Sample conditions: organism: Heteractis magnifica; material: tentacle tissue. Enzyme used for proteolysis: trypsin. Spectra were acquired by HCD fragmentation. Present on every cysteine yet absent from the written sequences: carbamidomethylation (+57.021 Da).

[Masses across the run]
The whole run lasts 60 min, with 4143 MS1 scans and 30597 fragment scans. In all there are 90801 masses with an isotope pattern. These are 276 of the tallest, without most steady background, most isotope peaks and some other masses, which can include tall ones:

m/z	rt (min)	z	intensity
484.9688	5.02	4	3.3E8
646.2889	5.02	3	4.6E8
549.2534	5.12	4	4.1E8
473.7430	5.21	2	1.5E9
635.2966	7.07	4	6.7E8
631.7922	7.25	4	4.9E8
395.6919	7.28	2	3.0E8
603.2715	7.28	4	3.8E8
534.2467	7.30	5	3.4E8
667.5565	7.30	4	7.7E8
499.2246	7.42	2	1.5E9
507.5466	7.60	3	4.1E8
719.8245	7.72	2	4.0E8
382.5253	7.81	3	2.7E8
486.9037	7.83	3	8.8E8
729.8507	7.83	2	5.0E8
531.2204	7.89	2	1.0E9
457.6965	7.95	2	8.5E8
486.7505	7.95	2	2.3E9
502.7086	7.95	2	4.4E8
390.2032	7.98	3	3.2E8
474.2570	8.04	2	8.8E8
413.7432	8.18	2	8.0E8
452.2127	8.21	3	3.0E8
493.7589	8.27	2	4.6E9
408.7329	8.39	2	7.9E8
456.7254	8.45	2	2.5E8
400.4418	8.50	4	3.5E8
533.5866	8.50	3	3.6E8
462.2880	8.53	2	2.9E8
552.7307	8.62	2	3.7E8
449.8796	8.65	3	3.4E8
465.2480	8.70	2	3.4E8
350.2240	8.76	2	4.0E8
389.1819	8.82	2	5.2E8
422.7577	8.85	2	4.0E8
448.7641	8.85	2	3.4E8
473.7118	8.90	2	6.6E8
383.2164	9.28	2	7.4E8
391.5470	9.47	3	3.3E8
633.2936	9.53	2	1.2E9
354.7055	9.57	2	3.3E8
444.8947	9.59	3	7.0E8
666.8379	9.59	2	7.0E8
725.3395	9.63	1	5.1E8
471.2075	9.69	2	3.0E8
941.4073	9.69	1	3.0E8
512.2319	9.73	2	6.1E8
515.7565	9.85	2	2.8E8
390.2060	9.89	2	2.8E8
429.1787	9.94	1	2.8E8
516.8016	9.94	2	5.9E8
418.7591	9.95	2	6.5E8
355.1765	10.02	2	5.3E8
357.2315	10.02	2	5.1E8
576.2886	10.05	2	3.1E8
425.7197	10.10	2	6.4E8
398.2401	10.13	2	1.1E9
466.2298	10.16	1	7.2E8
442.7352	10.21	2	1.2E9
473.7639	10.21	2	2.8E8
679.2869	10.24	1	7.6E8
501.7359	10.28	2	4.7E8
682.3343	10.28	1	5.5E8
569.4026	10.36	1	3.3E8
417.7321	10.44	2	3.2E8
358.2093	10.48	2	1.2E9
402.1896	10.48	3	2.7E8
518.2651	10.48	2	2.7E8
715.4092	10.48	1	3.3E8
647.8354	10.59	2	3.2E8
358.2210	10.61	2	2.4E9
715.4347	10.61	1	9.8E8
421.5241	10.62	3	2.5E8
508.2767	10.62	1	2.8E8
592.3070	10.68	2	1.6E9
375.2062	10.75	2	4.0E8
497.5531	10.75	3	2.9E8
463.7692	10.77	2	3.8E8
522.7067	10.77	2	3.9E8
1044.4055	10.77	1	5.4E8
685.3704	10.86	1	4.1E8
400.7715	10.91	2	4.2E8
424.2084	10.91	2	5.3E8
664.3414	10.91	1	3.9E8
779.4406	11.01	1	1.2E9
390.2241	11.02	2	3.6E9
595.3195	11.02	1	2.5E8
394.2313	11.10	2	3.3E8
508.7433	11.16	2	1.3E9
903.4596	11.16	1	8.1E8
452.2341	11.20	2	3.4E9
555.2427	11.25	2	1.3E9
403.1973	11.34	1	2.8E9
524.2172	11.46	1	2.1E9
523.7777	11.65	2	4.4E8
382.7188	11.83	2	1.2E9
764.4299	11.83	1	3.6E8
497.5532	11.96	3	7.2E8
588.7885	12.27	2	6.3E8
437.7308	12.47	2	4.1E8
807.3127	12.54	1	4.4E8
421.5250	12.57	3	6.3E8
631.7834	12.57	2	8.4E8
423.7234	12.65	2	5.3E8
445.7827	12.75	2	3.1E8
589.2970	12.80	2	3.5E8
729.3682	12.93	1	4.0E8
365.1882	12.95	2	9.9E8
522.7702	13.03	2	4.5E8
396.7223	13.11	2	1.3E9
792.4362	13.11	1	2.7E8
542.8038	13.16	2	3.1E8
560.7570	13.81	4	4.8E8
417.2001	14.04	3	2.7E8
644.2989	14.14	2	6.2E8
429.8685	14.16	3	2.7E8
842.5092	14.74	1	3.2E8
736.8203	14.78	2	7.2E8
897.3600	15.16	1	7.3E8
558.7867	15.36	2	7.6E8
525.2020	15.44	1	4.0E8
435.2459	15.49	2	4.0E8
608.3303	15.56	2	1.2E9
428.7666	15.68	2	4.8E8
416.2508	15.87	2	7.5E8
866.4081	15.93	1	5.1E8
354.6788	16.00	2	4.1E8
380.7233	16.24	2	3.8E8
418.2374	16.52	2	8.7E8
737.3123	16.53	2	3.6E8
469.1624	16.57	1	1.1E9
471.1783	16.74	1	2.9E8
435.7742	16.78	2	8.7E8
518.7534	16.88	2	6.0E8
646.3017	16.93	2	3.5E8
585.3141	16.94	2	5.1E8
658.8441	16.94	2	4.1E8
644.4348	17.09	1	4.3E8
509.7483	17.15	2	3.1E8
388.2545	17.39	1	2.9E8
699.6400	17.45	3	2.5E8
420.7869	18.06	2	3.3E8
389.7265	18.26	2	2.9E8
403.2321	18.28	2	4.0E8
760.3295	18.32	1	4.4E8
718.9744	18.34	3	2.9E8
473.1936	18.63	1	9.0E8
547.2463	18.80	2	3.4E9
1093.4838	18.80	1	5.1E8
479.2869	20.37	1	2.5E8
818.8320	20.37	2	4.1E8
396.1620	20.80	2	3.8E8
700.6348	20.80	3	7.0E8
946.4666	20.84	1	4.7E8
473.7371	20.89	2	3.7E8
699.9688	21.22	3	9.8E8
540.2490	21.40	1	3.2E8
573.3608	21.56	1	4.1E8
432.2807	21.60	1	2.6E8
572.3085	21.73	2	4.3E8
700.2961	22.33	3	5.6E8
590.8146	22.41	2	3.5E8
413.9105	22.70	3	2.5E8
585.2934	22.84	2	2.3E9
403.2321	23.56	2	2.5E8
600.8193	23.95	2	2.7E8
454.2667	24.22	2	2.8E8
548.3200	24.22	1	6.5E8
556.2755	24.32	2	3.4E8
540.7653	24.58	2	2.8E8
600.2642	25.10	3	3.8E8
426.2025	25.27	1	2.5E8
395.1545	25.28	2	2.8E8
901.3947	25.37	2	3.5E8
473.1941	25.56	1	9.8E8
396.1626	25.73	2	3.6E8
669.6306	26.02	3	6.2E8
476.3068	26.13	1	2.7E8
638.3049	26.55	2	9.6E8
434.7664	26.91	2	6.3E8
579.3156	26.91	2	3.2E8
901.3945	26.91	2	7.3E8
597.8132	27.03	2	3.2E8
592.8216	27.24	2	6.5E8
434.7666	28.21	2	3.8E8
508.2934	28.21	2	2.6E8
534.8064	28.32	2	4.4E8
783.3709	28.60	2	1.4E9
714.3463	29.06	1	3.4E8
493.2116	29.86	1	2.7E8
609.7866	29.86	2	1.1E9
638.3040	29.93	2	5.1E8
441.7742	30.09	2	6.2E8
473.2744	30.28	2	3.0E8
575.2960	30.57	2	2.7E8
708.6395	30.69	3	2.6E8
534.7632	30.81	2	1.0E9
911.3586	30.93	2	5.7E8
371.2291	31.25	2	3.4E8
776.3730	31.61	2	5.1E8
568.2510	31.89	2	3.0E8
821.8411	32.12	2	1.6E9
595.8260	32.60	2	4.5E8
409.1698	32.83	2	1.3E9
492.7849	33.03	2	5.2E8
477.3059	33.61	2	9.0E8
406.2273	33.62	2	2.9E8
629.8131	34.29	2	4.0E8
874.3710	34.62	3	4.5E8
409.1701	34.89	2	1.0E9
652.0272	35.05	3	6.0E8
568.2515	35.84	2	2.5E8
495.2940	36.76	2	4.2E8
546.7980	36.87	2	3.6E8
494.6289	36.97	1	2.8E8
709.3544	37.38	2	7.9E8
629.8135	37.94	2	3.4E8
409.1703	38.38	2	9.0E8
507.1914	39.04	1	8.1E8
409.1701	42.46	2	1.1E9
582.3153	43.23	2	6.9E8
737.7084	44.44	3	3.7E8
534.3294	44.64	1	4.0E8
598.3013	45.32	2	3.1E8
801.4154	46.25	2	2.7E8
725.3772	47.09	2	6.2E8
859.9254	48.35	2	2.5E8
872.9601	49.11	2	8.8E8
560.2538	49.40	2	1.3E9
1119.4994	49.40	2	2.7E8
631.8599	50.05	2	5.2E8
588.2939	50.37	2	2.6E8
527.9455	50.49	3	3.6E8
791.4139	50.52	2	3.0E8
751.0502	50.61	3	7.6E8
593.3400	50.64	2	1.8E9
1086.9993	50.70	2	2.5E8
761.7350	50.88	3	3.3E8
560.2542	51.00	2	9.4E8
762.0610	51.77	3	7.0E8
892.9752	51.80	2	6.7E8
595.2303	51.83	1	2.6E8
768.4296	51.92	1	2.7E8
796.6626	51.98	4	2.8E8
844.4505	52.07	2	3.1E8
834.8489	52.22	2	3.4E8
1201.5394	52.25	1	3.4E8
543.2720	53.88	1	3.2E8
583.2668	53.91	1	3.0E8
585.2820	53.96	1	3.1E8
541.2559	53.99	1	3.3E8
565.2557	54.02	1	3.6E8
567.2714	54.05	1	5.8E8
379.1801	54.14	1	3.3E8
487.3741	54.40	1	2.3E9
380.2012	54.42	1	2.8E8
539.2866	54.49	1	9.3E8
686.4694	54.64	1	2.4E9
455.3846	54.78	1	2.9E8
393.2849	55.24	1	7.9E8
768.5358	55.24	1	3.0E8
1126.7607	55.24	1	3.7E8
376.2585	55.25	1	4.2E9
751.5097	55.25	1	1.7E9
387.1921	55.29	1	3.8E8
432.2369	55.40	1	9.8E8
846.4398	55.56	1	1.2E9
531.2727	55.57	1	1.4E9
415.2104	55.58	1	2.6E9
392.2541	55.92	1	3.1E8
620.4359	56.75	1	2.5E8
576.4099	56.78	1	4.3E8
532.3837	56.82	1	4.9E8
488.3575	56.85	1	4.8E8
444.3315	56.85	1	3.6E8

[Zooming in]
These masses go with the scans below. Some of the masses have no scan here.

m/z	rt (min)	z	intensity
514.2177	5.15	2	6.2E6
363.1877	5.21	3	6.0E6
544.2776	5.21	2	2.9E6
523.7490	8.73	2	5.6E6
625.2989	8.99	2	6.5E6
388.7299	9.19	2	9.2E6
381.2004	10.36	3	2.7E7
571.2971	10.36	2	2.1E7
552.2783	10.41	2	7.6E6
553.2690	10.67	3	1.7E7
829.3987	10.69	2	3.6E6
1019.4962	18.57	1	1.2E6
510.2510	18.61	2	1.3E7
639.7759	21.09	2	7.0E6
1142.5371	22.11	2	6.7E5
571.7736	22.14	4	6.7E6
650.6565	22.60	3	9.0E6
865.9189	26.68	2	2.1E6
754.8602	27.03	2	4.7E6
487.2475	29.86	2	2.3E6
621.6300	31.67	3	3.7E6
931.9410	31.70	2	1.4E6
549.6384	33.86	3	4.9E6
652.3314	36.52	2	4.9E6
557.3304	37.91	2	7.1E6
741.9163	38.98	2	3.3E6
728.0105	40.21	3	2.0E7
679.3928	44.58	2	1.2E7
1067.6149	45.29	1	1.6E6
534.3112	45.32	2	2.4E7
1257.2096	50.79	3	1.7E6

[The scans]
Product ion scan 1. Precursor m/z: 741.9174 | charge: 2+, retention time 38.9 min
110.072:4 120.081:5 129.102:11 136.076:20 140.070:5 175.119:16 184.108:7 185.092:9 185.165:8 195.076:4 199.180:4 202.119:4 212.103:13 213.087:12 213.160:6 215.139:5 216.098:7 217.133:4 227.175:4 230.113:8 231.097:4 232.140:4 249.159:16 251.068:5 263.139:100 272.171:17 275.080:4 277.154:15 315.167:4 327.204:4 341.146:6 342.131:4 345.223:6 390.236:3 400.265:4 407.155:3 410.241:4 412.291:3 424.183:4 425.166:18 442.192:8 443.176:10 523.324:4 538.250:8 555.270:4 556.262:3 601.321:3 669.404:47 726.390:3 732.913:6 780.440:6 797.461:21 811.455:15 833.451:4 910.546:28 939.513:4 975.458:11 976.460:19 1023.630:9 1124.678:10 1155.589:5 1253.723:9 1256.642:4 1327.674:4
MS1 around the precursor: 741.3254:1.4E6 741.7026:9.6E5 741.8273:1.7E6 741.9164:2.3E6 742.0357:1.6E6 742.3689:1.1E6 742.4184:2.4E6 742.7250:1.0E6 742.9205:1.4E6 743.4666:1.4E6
Best candidate: no confident match

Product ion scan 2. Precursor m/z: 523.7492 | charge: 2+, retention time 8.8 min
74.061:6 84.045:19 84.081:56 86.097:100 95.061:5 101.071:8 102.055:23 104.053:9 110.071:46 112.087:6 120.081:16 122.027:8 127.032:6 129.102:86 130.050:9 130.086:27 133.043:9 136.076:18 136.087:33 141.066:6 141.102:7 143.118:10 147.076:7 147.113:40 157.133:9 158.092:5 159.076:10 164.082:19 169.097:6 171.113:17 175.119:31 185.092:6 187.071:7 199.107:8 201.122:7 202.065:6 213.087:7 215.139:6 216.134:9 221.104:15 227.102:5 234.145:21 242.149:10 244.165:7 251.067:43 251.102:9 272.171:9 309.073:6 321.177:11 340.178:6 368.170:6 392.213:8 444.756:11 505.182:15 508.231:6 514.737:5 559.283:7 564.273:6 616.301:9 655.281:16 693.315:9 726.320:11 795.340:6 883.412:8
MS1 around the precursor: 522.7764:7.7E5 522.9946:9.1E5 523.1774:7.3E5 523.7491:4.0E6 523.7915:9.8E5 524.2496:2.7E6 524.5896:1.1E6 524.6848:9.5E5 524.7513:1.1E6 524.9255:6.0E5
Best candidate: (+26)-HGFSAEASSK, probability 0.85; else anything else, probability 0.15
What each peak is:
imm(E-H2O) 84.045
imm(K-NH3) 84.081
imm(E) 102.055
imm(H) 110.071
imm(F) 120.081
y1-H2O 129.102
y1-NH3 130.086
a1 136.087
y1 147.113
b1 164.082
y2-H2O 216.134
b2 221.104
y2 234.145
y3 321.177
a3 340.178
b3 368.170
y4 392.213
b5-H2O 508.231
p-H2O(2+) 514.737
b6 655.281
b7 726.320
b8-H2O 795.340
y9 883.412

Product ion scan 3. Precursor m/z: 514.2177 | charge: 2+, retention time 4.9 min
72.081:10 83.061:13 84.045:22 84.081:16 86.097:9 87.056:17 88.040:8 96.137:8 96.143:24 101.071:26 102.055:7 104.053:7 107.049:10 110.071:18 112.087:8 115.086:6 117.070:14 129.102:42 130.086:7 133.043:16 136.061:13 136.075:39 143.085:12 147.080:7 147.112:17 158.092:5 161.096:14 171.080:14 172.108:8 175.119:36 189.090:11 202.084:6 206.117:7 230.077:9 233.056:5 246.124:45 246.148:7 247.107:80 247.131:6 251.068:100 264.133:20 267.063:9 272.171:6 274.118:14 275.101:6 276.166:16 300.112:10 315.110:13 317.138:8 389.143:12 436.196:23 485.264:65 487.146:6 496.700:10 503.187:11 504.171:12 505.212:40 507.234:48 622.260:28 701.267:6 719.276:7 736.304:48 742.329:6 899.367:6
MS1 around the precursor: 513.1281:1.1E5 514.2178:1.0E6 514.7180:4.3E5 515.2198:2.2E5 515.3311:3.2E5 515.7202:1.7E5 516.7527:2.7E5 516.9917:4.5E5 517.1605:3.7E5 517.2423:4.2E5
Best candidate: QYNDACTR, probability 0.99
What each peak is:
imm(Q-NH3) 84.045
imm(N) 87.056
imm(D) 88.040
a1 101.071
imm(R-NH3) 112.087
imm(C(cam)) 133.043
imm(Y) 136.075
y1-NH3 158.092
y1 175.119
a2 264.133
b2-H2O 274.118
b2-NH3 275.101
y2 276.166
b3-NH3 389.143
y3 436.196
b4-H2O 503.187
b4-NH3 504.171
p-H2O(2+) 505.212
y4 507.234
y5 622.260
y6-NH3 719.276
y6 736.304
y7 899.367

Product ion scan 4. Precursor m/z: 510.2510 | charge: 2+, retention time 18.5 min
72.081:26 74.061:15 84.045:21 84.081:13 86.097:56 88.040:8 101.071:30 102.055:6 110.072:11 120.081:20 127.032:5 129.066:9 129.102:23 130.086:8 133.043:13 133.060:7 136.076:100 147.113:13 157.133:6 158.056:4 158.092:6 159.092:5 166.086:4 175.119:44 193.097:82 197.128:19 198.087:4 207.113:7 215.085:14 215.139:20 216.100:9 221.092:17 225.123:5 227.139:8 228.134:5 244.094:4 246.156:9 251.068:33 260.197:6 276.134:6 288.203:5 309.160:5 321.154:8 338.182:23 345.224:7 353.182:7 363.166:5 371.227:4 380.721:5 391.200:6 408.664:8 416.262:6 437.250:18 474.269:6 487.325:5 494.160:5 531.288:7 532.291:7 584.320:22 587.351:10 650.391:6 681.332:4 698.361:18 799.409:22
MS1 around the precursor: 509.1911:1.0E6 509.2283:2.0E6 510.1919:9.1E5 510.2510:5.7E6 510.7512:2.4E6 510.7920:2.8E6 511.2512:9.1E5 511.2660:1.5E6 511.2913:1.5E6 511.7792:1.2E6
Best candidate: GYTNFVYR, probability 0.99
What each peak is:
imm(V) 72.081
imm(T) 74.061
imm(F) 120.081
imm(Y) 136.076
y1-NH3 158.092
y1 175.119
a2 193.097
int TN-H2O 198.087
int TN 216.100
b2 221.092
y2-NH3 321.154
y2 338.182
int TNF 363.166
y6-H2O(2+) 391.200
y3 437.250
y4 584.320
y5-NH3 681.332
y5 698.361
y6 799.409

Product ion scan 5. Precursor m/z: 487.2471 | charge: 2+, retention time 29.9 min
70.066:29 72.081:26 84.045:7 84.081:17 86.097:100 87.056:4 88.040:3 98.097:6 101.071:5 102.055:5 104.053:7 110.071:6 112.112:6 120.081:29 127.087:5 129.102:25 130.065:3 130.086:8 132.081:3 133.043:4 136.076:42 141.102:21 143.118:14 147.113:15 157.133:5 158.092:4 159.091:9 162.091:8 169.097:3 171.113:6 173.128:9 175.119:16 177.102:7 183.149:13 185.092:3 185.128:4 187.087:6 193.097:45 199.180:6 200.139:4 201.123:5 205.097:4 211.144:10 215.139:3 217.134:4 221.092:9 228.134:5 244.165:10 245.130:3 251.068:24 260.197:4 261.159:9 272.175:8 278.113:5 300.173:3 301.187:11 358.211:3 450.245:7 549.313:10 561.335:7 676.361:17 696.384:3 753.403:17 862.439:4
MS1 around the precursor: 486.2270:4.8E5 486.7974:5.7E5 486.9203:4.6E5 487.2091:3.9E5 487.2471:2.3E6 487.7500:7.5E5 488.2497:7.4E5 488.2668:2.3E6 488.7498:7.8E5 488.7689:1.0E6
Best candidate: GYGFVQFR, probability 0.95
What each peak is:
imm(V) 72.081
imm(Q-NH3) 84.045
imm(Q) 101.071
imm(F) 120.081
imm(Y) 136.076
y1-NH3 158.092
y1 175.119
a2 193.097
b2 221.092
b3 278.113
y3 450.245
y4 549.313
y5 696.384
y6 753.403

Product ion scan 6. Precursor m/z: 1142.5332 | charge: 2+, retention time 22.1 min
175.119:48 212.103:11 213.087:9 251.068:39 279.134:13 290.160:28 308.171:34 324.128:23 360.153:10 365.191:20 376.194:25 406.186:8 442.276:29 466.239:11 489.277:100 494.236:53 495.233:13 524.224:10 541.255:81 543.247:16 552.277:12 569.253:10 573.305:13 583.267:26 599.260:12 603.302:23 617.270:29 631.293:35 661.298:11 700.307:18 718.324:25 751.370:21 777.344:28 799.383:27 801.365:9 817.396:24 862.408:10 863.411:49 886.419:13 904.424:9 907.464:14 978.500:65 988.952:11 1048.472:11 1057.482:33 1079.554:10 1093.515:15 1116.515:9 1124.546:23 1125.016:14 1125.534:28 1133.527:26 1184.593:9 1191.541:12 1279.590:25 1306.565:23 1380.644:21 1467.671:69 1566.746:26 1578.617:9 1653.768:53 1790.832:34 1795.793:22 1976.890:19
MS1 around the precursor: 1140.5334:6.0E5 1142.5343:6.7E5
Best candidate: GIHGEHSVSTGEDAGVFDISNR, probability 0.99
What each peak is:
y1 175.119
b3-H2O 290.160
b3 308.171
int HGE 324.128
b4 365.191
y3 376.194
a5 466.239
y4 489.277
b5 494.236
a6 603.302
b6 631.293
b7-H2O 700.307
b7 718.324
y6 751.370
b8-H2O 799.383
b8 817.396
b9-H2O 886.419
b9 904.424
y8 907.464
y9 978.500
y19(2+) 988.952
y20-H2O(2+) 1048.472
y20(2+) 1057.482
y10 1093.515
p-H2O(2+) 1133.527
b12 1191.541
y12 1279.590
b13 1306.565
y13 1380.644
y14 1467.671
y15 1566.746
y16 1653.768
y17 1790.832
b18 1795.793
y19 1976.890

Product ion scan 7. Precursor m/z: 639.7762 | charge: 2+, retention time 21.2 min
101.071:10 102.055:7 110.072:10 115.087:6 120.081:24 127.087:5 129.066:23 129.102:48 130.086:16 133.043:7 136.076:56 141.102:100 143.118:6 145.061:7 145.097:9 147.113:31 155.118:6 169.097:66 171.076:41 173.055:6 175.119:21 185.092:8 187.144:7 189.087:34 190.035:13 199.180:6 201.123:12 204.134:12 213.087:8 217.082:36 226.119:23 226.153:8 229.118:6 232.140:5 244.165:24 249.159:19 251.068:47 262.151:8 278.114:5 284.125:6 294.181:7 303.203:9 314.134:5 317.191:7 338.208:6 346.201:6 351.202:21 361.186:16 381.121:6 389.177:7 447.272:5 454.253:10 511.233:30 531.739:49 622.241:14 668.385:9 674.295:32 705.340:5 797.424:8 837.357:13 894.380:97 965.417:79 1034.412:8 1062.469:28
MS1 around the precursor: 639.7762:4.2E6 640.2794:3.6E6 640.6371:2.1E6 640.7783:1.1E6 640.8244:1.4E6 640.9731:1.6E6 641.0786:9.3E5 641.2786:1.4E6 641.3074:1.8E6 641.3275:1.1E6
Best candidate: TDPAGYYCGFK, probability 0.99
What each peak is:
int AG-CO 101.071
imm(F) 120.081
int AG 129.066
y1-H2O 129.102
y1-NH3 130.086
imm(C(cam)) 133.043
imm(Y) 136.076
int PA-CO 141.102
y1 147.113
int PA 169.097
int DP-CO 185.092
a2 189.087
int DP 213.087
b2 217.082
int PAG 226.119
int DPA 284.125
y2 294.181
b3 314.134
y3 351.202
int YCG 381.121
y4 511.233
y9(2+) 531.739
y5 674.295
y6 837.357
y7 894.380
y8 965.417
y9 1062.469

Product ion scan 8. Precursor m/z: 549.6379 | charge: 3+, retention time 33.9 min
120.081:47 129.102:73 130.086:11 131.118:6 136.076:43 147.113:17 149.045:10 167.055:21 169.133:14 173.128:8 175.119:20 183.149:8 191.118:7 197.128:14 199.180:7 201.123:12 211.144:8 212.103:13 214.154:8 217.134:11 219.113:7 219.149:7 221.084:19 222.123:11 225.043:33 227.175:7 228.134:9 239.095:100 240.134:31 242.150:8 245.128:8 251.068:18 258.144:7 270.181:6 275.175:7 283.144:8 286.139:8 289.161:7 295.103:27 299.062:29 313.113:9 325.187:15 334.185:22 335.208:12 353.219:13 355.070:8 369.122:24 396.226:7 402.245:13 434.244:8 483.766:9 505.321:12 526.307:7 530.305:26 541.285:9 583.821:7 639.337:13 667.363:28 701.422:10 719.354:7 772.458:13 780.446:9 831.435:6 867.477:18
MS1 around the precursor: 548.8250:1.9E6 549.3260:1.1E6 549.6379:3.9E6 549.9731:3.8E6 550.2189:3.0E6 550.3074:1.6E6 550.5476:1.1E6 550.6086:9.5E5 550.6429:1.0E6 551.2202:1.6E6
Best candidate: (pyro)-QKLQDALSLHQLNR, probability 0.99
What each peak is:
y1 175.119
b2-H2O 222.123
b2 240.134
y2 289.161
y5(2+) 334.185
b3-H2O 335.208
b3 353.219
y3 402.245
y7(2+) 434.244
y9(2+) 526.307
y4 530.305
y10(2+) 583.821
y11-NH3(2+) 639.337
y5 667.363
y6 780.446
y7 867.477

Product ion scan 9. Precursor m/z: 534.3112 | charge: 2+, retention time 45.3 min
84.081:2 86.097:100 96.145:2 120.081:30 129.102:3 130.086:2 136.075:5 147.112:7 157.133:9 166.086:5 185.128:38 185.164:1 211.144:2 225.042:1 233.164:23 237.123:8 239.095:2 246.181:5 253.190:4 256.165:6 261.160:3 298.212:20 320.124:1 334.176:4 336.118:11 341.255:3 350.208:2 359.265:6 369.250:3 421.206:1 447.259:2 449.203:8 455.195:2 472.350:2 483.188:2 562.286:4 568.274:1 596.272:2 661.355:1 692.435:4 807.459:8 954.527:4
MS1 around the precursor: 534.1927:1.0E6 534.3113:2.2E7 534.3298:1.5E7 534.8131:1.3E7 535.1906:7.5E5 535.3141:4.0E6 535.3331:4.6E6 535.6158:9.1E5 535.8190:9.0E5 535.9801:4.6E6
Best candidate: IFN(deam)GYILVK, probability 0.99
What each peak is:
imm(K-NH3) 84.081
imm(L/I) 86.097
imm(F) 120.081
y1-H2O 129.102
y1-NH3 130.086
imm(Y) 136.075
y1 147.112
a2 233.164
y2 246.181
b2 261.160
int FN(deam)G 320.124
int GYI 334.176
int N(deam)GY 336.118
y3-H2O 341.255
y3 359.265
int GYIL 447.259
int N(deam)GYI 449.203
y4 472.350
int FN(deam)GY 483.188
a5 568.274
b5 596.272
y6 692.435
y7 807.459
y8 954.527

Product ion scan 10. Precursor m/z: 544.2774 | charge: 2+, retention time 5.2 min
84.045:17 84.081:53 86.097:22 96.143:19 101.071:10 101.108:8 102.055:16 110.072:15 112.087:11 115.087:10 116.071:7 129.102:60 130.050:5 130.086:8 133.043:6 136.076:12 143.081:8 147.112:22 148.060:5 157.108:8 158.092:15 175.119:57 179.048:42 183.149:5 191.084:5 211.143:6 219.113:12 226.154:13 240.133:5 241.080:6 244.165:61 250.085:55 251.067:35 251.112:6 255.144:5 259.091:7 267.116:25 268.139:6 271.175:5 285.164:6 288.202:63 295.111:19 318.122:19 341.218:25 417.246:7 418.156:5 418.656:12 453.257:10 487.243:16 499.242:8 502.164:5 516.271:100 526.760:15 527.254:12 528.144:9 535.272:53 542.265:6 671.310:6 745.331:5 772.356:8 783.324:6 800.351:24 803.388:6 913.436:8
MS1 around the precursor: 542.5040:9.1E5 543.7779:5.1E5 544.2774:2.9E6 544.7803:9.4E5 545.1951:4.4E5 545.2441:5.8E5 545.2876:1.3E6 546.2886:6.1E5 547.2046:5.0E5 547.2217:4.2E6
Best candidate: QRQEEELR, probability 0.98
What each peak is:
imm(E-H2O) 84.045
imm(L/I) 86.097
a1 101.071
imm(E) 102.055
imm(R-NH3) 112.087
y1-H2O 157.108
y1-NH3 158.092
y1 175.119
b2-NH3 268.139
y2-NH3 271.175
b2 285.164
y2 288.202
y3 417.246
p-H2O(2+) 535.272
b4 542.265
b5 671.310
a6 772.356
b6-NH3 783.324
b6 800.351
y6 803.388
b7 913.436

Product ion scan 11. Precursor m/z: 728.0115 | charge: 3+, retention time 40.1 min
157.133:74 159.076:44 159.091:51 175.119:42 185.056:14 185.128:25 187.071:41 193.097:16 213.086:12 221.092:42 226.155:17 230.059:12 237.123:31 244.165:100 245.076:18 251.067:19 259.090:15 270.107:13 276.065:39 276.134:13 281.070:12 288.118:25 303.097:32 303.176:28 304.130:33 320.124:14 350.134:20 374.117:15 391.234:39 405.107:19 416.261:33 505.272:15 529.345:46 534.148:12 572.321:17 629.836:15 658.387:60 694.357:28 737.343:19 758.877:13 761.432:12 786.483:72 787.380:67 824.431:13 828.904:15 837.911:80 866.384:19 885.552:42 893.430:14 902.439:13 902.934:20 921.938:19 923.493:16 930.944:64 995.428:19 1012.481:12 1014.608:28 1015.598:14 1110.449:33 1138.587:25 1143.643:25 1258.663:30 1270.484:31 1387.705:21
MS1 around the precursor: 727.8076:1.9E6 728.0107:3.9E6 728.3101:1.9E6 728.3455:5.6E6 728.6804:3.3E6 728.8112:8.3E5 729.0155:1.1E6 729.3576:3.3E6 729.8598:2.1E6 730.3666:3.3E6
Best candidate: none found

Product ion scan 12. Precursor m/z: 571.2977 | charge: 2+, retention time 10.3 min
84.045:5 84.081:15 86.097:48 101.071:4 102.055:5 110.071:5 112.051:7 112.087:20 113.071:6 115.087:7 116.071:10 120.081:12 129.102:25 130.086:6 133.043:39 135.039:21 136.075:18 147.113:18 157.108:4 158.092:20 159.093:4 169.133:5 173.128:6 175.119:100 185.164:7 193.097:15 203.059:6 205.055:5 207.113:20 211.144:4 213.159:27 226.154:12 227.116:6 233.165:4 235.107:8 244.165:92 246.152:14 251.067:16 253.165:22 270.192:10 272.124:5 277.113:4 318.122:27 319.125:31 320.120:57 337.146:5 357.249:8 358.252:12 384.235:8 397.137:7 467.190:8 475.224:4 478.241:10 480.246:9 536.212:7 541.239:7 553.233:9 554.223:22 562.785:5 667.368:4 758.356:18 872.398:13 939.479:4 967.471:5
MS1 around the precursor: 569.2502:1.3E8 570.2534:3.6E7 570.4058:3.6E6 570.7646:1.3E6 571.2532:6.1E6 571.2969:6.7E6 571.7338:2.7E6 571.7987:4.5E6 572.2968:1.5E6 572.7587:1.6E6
Best candidate: IRNPWGNER, probability 0.90
What each peak is:
imm(E-H2O) 84.045
imm(L/I) 86.097
imm(E) 102.055
imm(R-NH3) 112.087
y1-H2O 157.108
y1-NH3 158.092
imm(W) 159.093
y1 175.119
b2-NH3 253.165
b2 270.192
b3 384.235
y4 475.224
p-NH3(2+) 562.785
b5 667.368
y6 758.356
y7 872.398
a8 939.479
b8 967.471

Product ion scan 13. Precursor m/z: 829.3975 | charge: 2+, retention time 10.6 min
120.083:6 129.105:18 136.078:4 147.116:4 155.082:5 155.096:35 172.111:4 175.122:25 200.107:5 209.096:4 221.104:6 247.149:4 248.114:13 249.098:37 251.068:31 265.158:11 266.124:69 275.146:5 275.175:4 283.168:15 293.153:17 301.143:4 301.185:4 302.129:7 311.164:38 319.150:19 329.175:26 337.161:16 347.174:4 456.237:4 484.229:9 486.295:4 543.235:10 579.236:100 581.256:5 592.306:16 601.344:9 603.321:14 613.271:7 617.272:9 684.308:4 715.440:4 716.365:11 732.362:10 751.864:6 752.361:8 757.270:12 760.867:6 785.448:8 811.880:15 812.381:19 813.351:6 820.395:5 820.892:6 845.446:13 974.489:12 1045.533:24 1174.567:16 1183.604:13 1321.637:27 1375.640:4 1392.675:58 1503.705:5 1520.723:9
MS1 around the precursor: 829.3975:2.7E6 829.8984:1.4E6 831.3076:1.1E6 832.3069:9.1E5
Best candidate: HQAFEAEIEANKDR, probability 0.99
What each peak is:
b2-H2O 248.114
b2-NH3 249.098
b2 266.124
b3-H2O 319.150
b3 337.161
a4 456.237
b4 484.229
y5 603.321
b5 613.271
b6 684.308
y6 732.362
y13-H2O(2+) 751.864
y13-NH3(2+) 752.361
y13(2+) 760.867
b7 813.351
p-H2O(2+) 820.395
p-NH3(2+) 820.892
y7 845.446
y8 974.489
y9 1045.533
y10 1174.567
y11 1321.637
y12-NH3 1375.640
y12 1392.675
y13-NH3 1503.705
y13 1520.723

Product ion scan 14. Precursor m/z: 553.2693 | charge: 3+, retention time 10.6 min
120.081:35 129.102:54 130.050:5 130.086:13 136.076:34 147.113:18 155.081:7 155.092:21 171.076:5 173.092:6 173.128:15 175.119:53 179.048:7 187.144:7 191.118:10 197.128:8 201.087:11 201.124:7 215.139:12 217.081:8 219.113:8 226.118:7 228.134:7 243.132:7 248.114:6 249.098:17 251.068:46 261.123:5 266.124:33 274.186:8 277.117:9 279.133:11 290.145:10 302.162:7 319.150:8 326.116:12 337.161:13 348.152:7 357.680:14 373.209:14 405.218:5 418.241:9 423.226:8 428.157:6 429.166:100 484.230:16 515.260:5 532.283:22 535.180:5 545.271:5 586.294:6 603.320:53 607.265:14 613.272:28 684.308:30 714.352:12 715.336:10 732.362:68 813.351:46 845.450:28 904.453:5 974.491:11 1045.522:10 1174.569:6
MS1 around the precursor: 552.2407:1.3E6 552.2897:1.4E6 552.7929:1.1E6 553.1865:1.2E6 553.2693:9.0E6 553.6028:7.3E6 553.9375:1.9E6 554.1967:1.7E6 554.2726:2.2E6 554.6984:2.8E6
The same neutral mass as scan 13, in a different charge state and at about the same time. The peaks in common include scan 13's b6, b7, y5, y6, y7, y8, y9 and y10.
Best candidate: HQAFEAEIEANKDR, probability 0.99
What each peak is:
imm(F) 120.081
int EA-CO 173.092
y1 175.119
int AF-CO 191.118
int EA 201.087
int EI-CO 215.139
int AF 219.113
int EI 243.132
b2-H2O 248.114
b2-NH3 249.098
b2 266.124
int FE 277.117
y2 290.145
y5(2+) 302.162
b3-H2O 319.150
b3 337.161
int AFE 348.152
y6-H2O(2+) 357.680
y3 418.241
y7(2+) 423.226
b4 484.230
y4-NH3 515.260
y4 532.283
y5-NH3 586.294
y5 603.320
b5 613.272
b6 684.308
y6-H2O 714.352
y6-NH3 715.336
y6 732.362
b7 813.351
y7 845.450
y8 974.491
y9 1045.522
y10 1174.569

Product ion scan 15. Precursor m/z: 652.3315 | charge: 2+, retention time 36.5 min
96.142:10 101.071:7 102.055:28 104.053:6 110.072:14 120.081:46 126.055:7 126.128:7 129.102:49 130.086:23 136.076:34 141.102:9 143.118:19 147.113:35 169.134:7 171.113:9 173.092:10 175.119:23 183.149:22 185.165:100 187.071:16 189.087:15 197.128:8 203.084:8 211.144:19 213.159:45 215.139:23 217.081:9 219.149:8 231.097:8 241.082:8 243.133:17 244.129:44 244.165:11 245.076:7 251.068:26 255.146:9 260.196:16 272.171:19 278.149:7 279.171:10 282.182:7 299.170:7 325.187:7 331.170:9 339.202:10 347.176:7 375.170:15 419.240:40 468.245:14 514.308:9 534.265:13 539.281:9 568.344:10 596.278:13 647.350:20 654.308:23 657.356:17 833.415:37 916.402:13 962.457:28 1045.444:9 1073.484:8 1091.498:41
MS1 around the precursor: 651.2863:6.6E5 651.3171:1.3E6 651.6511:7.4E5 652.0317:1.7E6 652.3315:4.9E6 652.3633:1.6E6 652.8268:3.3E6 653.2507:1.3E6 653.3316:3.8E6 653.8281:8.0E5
Best candidate: no peptide assigned

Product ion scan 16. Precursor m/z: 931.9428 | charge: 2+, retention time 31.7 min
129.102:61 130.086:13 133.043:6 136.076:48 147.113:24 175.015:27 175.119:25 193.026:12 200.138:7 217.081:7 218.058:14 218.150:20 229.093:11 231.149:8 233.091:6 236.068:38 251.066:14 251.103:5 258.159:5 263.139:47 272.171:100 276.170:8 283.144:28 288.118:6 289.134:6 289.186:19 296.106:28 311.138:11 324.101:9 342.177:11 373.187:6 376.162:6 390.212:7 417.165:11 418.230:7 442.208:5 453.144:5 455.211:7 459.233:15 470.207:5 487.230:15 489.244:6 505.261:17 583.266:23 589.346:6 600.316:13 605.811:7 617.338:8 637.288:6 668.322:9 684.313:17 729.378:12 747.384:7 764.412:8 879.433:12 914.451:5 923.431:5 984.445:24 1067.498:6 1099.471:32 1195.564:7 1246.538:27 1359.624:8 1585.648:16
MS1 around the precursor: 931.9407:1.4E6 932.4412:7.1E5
Best candidate: KFNNLFN(deam)GMQYSEAAK, probability 0.99
What each peak is:
y1-H2O 129.102
y1-NH3 130.086
imm(Y) 136.076
y1 147.113
y2-H2O 200.138
y2 218.150
b2-H2O 258.159
b2 276.170
int SEA 288.118
y3 289.186
int NNL 342.177
b3-NH3 373.187
int FNN 376.162
b3 390.212
y4 418.230
y8-H2O(2+) 455.211
b4-NH3 487.230
int FNNL 489.244
y5 505.261
a5 589.346
b5-NH3 600.316
b5 617.338
y6 668.322
b6-NH3 747.384
b6 764.412
b7 879.433
p-NH3(2+) 923.431
y9 984.445
b9 1067.498
y10 1099.471
b10 1195.564
y11 1246.538
y12 1359.624

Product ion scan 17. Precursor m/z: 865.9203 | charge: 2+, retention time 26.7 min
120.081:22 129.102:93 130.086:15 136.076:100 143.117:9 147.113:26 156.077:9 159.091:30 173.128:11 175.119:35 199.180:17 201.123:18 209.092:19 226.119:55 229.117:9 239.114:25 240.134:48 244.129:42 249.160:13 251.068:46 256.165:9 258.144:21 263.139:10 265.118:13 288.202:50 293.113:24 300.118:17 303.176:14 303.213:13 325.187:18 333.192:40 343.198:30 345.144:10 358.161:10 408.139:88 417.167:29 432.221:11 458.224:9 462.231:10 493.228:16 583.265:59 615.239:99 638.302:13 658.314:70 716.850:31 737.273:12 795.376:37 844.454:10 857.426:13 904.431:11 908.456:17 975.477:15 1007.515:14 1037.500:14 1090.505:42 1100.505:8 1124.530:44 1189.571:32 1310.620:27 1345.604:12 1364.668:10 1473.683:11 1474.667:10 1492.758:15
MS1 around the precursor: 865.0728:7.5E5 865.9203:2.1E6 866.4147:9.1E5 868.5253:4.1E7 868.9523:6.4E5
Best candidate: GTVYWSELHPEEAGR, probability 0.90
What each peak is:
imm(Y) 136.076
imm(W) 159.091
y1 175.119
b3-H2O 240.134
b3 258.144
y3 303.176
y4 432.221
y6 658.314
y7 795.376
y8 908.456
y9 1037.500
y10 1124.530
y11 1310.620
y12 1473.683

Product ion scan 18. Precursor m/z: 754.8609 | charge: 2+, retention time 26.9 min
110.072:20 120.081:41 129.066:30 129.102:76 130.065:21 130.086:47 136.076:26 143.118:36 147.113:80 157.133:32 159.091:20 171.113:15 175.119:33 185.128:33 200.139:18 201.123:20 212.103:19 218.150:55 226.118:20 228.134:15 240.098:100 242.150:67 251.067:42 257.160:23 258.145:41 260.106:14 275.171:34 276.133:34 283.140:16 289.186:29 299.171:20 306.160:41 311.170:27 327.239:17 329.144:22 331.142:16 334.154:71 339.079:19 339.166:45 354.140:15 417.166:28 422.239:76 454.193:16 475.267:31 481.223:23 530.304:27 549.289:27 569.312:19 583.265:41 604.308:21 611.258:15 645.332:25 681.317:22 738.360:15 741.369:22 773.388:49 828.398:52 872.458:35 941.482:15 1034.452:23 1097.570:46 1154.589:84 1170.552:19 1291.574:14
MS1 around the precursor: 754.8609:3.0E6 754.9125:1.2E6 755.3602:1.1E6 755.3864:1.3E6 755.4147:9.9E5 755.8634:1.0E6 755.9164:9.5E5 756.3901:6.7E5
Best candidate: (pyro)-QQVDNLSHEWAAK, probability 0.99
What each peak is:
imm(H) 110.072
y1-H2O 129.102
y1-NH3 130.086
y1 147.113
imm(W) 159.091
y2-H2O 200.139
y2-NH3 201.123
a2 212.103
y2 218.150
b2 240.098
y3 289.186
a3 311.170
int VDN 329.144
b3 339.166
int SHE 354.140
b4 454.193
y4 475.267
y5 604.308
b6 681.317
y6 741.369
y7 828.398
y8 941.482
b9 1034.452
y10 1170.552
b11 1291.574

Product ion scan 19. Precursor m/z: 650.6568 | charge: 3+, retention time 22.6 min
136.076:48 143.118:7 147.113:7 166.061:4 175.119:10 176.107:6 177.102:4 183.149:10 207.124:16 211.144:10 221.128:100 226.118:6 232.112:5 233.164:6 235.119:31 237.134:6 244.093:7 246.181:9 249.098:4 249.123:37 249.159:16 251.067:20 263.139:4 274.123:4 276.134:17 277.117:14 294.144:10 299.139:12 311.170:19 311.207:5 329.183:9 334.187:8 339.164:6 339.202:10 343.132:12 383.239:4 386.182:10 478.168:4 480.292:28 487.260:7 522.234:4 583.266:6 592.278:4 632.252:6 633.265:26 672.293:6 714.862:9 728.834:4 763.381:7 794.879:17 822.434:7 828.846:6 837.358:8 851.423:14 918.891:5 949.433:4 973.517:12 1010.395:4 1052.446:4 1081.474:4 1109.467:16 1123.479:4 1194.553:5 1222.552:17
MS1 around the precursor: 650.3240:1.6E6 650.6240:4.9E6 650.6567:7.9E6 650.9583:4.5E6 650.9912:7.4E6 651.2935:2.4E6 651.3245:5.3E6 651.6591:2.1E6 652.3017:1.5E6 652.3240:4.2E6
Best candidate: TFICTENRYDAVPHVK, probability 0.90
What each peak is:
imm(Y) 136.076
y1 147.113
a2 221.128
y2 246.181
b2 249.123
int VPH 334.187
y3 383.239
y4 480.292
b4 522.234
y12(2+) 714.862
y13(2+) 794.879
y14(2+) 851.423

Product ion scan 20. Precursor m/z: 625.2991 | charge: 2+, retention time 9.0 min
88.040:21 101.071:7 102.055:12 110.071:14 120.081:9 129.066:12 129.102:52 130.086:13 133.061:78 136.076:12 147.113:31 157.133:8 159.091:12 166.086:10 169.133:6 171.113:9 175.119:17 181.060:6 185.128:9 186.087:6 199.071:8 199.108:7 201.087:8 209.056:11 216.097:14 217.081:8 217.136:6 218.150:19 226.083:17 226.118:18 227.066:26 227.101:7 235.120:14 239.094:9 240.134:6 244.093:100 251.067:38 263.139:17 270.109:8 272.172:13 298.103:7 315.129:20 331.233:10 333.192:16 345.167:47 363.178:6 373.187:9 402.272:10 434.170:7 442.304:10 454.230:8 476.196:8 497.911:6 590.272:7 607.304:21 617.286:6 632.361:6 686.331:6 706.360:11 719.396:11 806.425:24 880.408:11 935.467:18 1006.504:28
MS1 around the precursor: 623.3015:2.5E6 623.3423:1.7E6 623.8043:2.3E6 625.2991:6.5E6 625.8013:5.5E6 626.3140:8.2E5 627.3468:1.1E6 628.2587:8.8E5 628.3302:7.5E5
Best candidate: DQAESSTEAIAK, probability 0.99
What each peak is:
a1 88.040
imm(Q) 101.071
imm(E) 102.055
y1-H2O 129.102
y1-NH3 130.086
y1 147.113
a2 216.097
y2 218.150
b2-H2O 226.083
b2-NH3 227.066
b2 244.093
b3-NH3 298.103
b3 315.129
y3 331.233
y4 402.272
y6 632.361
y7 719.396
y8 806.425
y9 935.467
y10 1006.504

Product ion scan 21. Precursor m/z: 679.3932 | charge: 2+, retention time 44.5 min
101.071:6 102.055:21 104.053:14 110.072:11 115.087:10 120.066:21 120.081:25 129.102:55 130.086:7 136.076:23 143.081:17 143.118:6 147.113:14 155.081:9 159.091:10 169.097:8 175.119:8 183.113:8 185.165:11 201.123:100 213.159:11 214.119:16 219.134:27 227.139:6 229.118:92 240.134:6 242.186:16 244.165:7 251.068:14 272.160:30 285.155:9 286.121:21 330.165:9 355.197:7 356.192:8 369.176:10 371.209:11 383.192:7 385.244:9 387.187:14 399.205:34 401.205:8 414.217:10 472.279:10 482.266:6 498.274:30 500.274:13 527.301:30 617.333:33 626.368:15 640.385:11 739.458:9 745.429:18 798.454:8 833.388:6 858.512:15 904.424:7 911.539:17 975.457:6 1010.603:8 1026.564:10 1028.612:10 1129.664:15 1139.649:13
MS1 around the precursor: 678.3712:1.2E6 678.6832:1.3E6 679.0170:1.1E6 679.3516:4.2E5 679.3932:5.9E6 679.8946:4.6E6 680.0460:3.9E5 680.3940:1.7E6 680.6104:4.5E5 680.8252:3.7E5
Best candidate: VETGILKPGMLVT, probability 0.99
What each peak is:
y1-H2O 102.055
imm(M) 104.053
y1 120.066
int PG 155.081
int LV-CO 185.165
a2 201.123
int LV 213.159
y2 219.134
b2 229.118
int LK 242.186
int TGI 272.160
int PGM 286.121
b3 330.165
b4-H2O 369.176
int TGIL 385.244
b4 387.187
int PGML 399.205
int ETGI 401.205
int KPGM 414.217
a5 472.279
int PGMLV 498.274
b5 500.274
y6 617.333
y7 745.429
y8 858.512
y10-H2O 1010.603
b10 1026.564
y10 1028.612
y11 1129.664
b11 1139.649

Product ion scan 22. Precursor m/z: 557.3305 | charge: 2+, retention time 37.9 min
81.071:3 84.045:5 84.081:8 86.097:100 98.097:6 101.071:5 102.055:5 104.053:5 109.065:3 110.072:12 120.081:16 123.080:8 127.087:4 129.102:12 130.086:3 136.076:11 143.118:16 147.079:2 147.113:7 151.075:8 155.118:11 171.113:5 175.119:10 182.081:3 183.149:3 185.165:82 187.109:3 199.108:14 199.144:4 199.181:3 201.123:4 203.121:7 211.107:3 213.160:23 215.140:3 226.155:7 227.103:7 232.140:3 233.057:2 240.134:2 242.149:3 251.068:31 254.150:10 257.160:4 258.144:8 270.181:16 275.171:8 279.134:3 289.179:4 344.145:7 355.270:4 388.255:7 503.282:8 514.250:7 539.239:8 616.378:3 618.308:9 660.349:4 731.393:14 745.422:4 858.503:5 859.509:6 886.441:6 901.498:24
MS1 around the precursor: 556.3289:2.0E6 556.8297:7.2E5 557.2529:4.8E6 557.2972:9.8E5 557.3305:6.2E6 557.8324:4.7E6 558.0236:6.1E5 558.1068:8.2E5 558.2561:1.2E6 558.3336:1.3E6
Best candidate: no confident match

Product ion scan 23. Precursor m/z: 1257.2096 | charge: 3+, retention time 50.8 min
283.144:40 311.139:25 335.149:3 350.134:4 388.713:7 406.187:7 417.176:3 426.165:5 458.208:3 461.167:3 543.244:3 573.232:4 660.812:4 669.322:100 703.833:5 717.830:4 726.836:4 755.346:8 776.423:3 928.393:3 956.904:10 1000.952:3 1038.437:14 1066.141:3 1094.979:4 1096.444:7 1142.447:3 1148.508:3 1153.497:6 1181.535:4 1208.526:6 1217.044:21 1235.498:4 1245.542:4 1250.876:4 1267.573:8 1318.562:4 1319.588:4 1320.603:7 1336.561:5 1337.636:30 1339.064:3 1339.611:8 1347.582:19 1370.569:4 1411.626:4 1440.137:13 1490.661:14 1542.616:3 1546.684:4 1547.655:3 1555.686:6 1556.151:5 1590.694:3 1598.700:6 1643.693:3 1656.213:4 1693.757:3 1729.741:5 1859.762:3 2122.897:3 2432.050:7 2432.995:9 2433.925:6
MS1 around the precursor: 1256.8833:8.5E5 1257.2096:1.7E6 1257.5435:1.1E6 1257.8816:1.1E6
Best candidate: FYFDSETGKCTPFIYGGCEGN(deam)GNNFETLRACR at M+1, probability 0.90
What each peak is:
a2 283.144
b2 311.139
y2 335.149
int FDS 350.134
y6(2+) 388.713
y3 406.187
int YFD 426.165
b3 458.208
b4 573.232
y11-NH3(2+) 660.812
y11(2+) 669.322
y12-H2O(2+) 717.830
y12(2+) 726.836
y13(2+) 755.346
y6 776.423
y16(2+) 928.393
y17(2+) 956.904
y18(2+) 1038.437
y19(2+) 1094.979
y30(3+) 1153.497
y21-NH3(2+) 1208.526
y21(2+) 1217.044
b10 1235.498
p-H2O(3+) 1250.876
y22(2+) 1267.573
y11-NH3 1320.603
b11 1336.561
y11 1337.636
y23-NH3(2+) 1339.064
y23(2+) 1347.582
y24(2+) 1411.626
y25(2+) 1440.137
y26(2+) 1490.661
y28(2+) 1598.700
y29(2+) 1656.213
b14 1693.757
y30(2+) 1729.741

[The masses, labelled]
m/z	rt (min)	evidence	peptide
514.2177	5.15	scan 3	QYNDACTR
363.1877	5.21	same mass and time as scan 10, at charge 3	QRQEEELR
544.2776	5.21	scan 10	QRQEEELR
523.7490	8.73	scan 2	(+26)-HGFSAEASSK
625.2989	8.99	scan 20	DQAESSTEAIAK
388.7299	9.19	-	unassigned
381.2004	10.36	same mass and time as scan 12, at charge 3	IRNPWGNER
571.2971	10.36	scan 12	IRNPWGNER
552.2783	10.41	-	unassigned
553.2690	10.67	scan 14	HQAFEAEIEANKDR
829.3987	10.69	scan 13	HQAFEAEIEANKDR
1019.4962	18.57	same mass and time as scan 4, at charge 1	GYTNFVYR
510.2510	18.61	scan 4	GYTNFVYR
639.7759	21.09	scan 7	TDPAGYYCGFK
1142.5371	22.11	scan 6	GIHGEHSVSTGEDAGVFDISNR
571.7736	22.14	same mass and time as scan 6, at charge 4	GIHGEHSVSTGEDAGVFDISNR
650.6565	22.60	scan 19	TFICTENRYDAVPHVK
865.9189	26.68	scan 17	GTVYWSELHPEEAGR
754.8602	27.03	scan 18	(pyro)-QQVDNLSHEWAAK
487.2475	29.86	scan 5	GYGFVQFR
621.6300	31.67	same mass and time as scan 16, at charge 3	KFNNLFN(deam)GMQYSEAAK
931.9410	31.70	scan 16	KFNNLFN(deam)GMQYSEAAK
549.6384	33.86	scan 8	(pyro)-QKLQDALSLHQLNR
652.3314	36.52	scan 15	unassigned
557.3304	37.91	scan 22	unassigned
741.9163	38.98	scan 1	unassigned
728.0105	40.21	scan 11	unassigned
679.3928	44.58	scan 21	VETGILKPGMLVT
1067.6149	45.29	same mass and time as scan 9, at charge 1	IFN(deam)GYILVK
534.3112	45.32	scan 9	IFN(deam)GYILVK
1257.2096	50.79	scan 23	FYFDSETGKCTPFIYGGCEGN(deam)GNNFETLRACR at M+1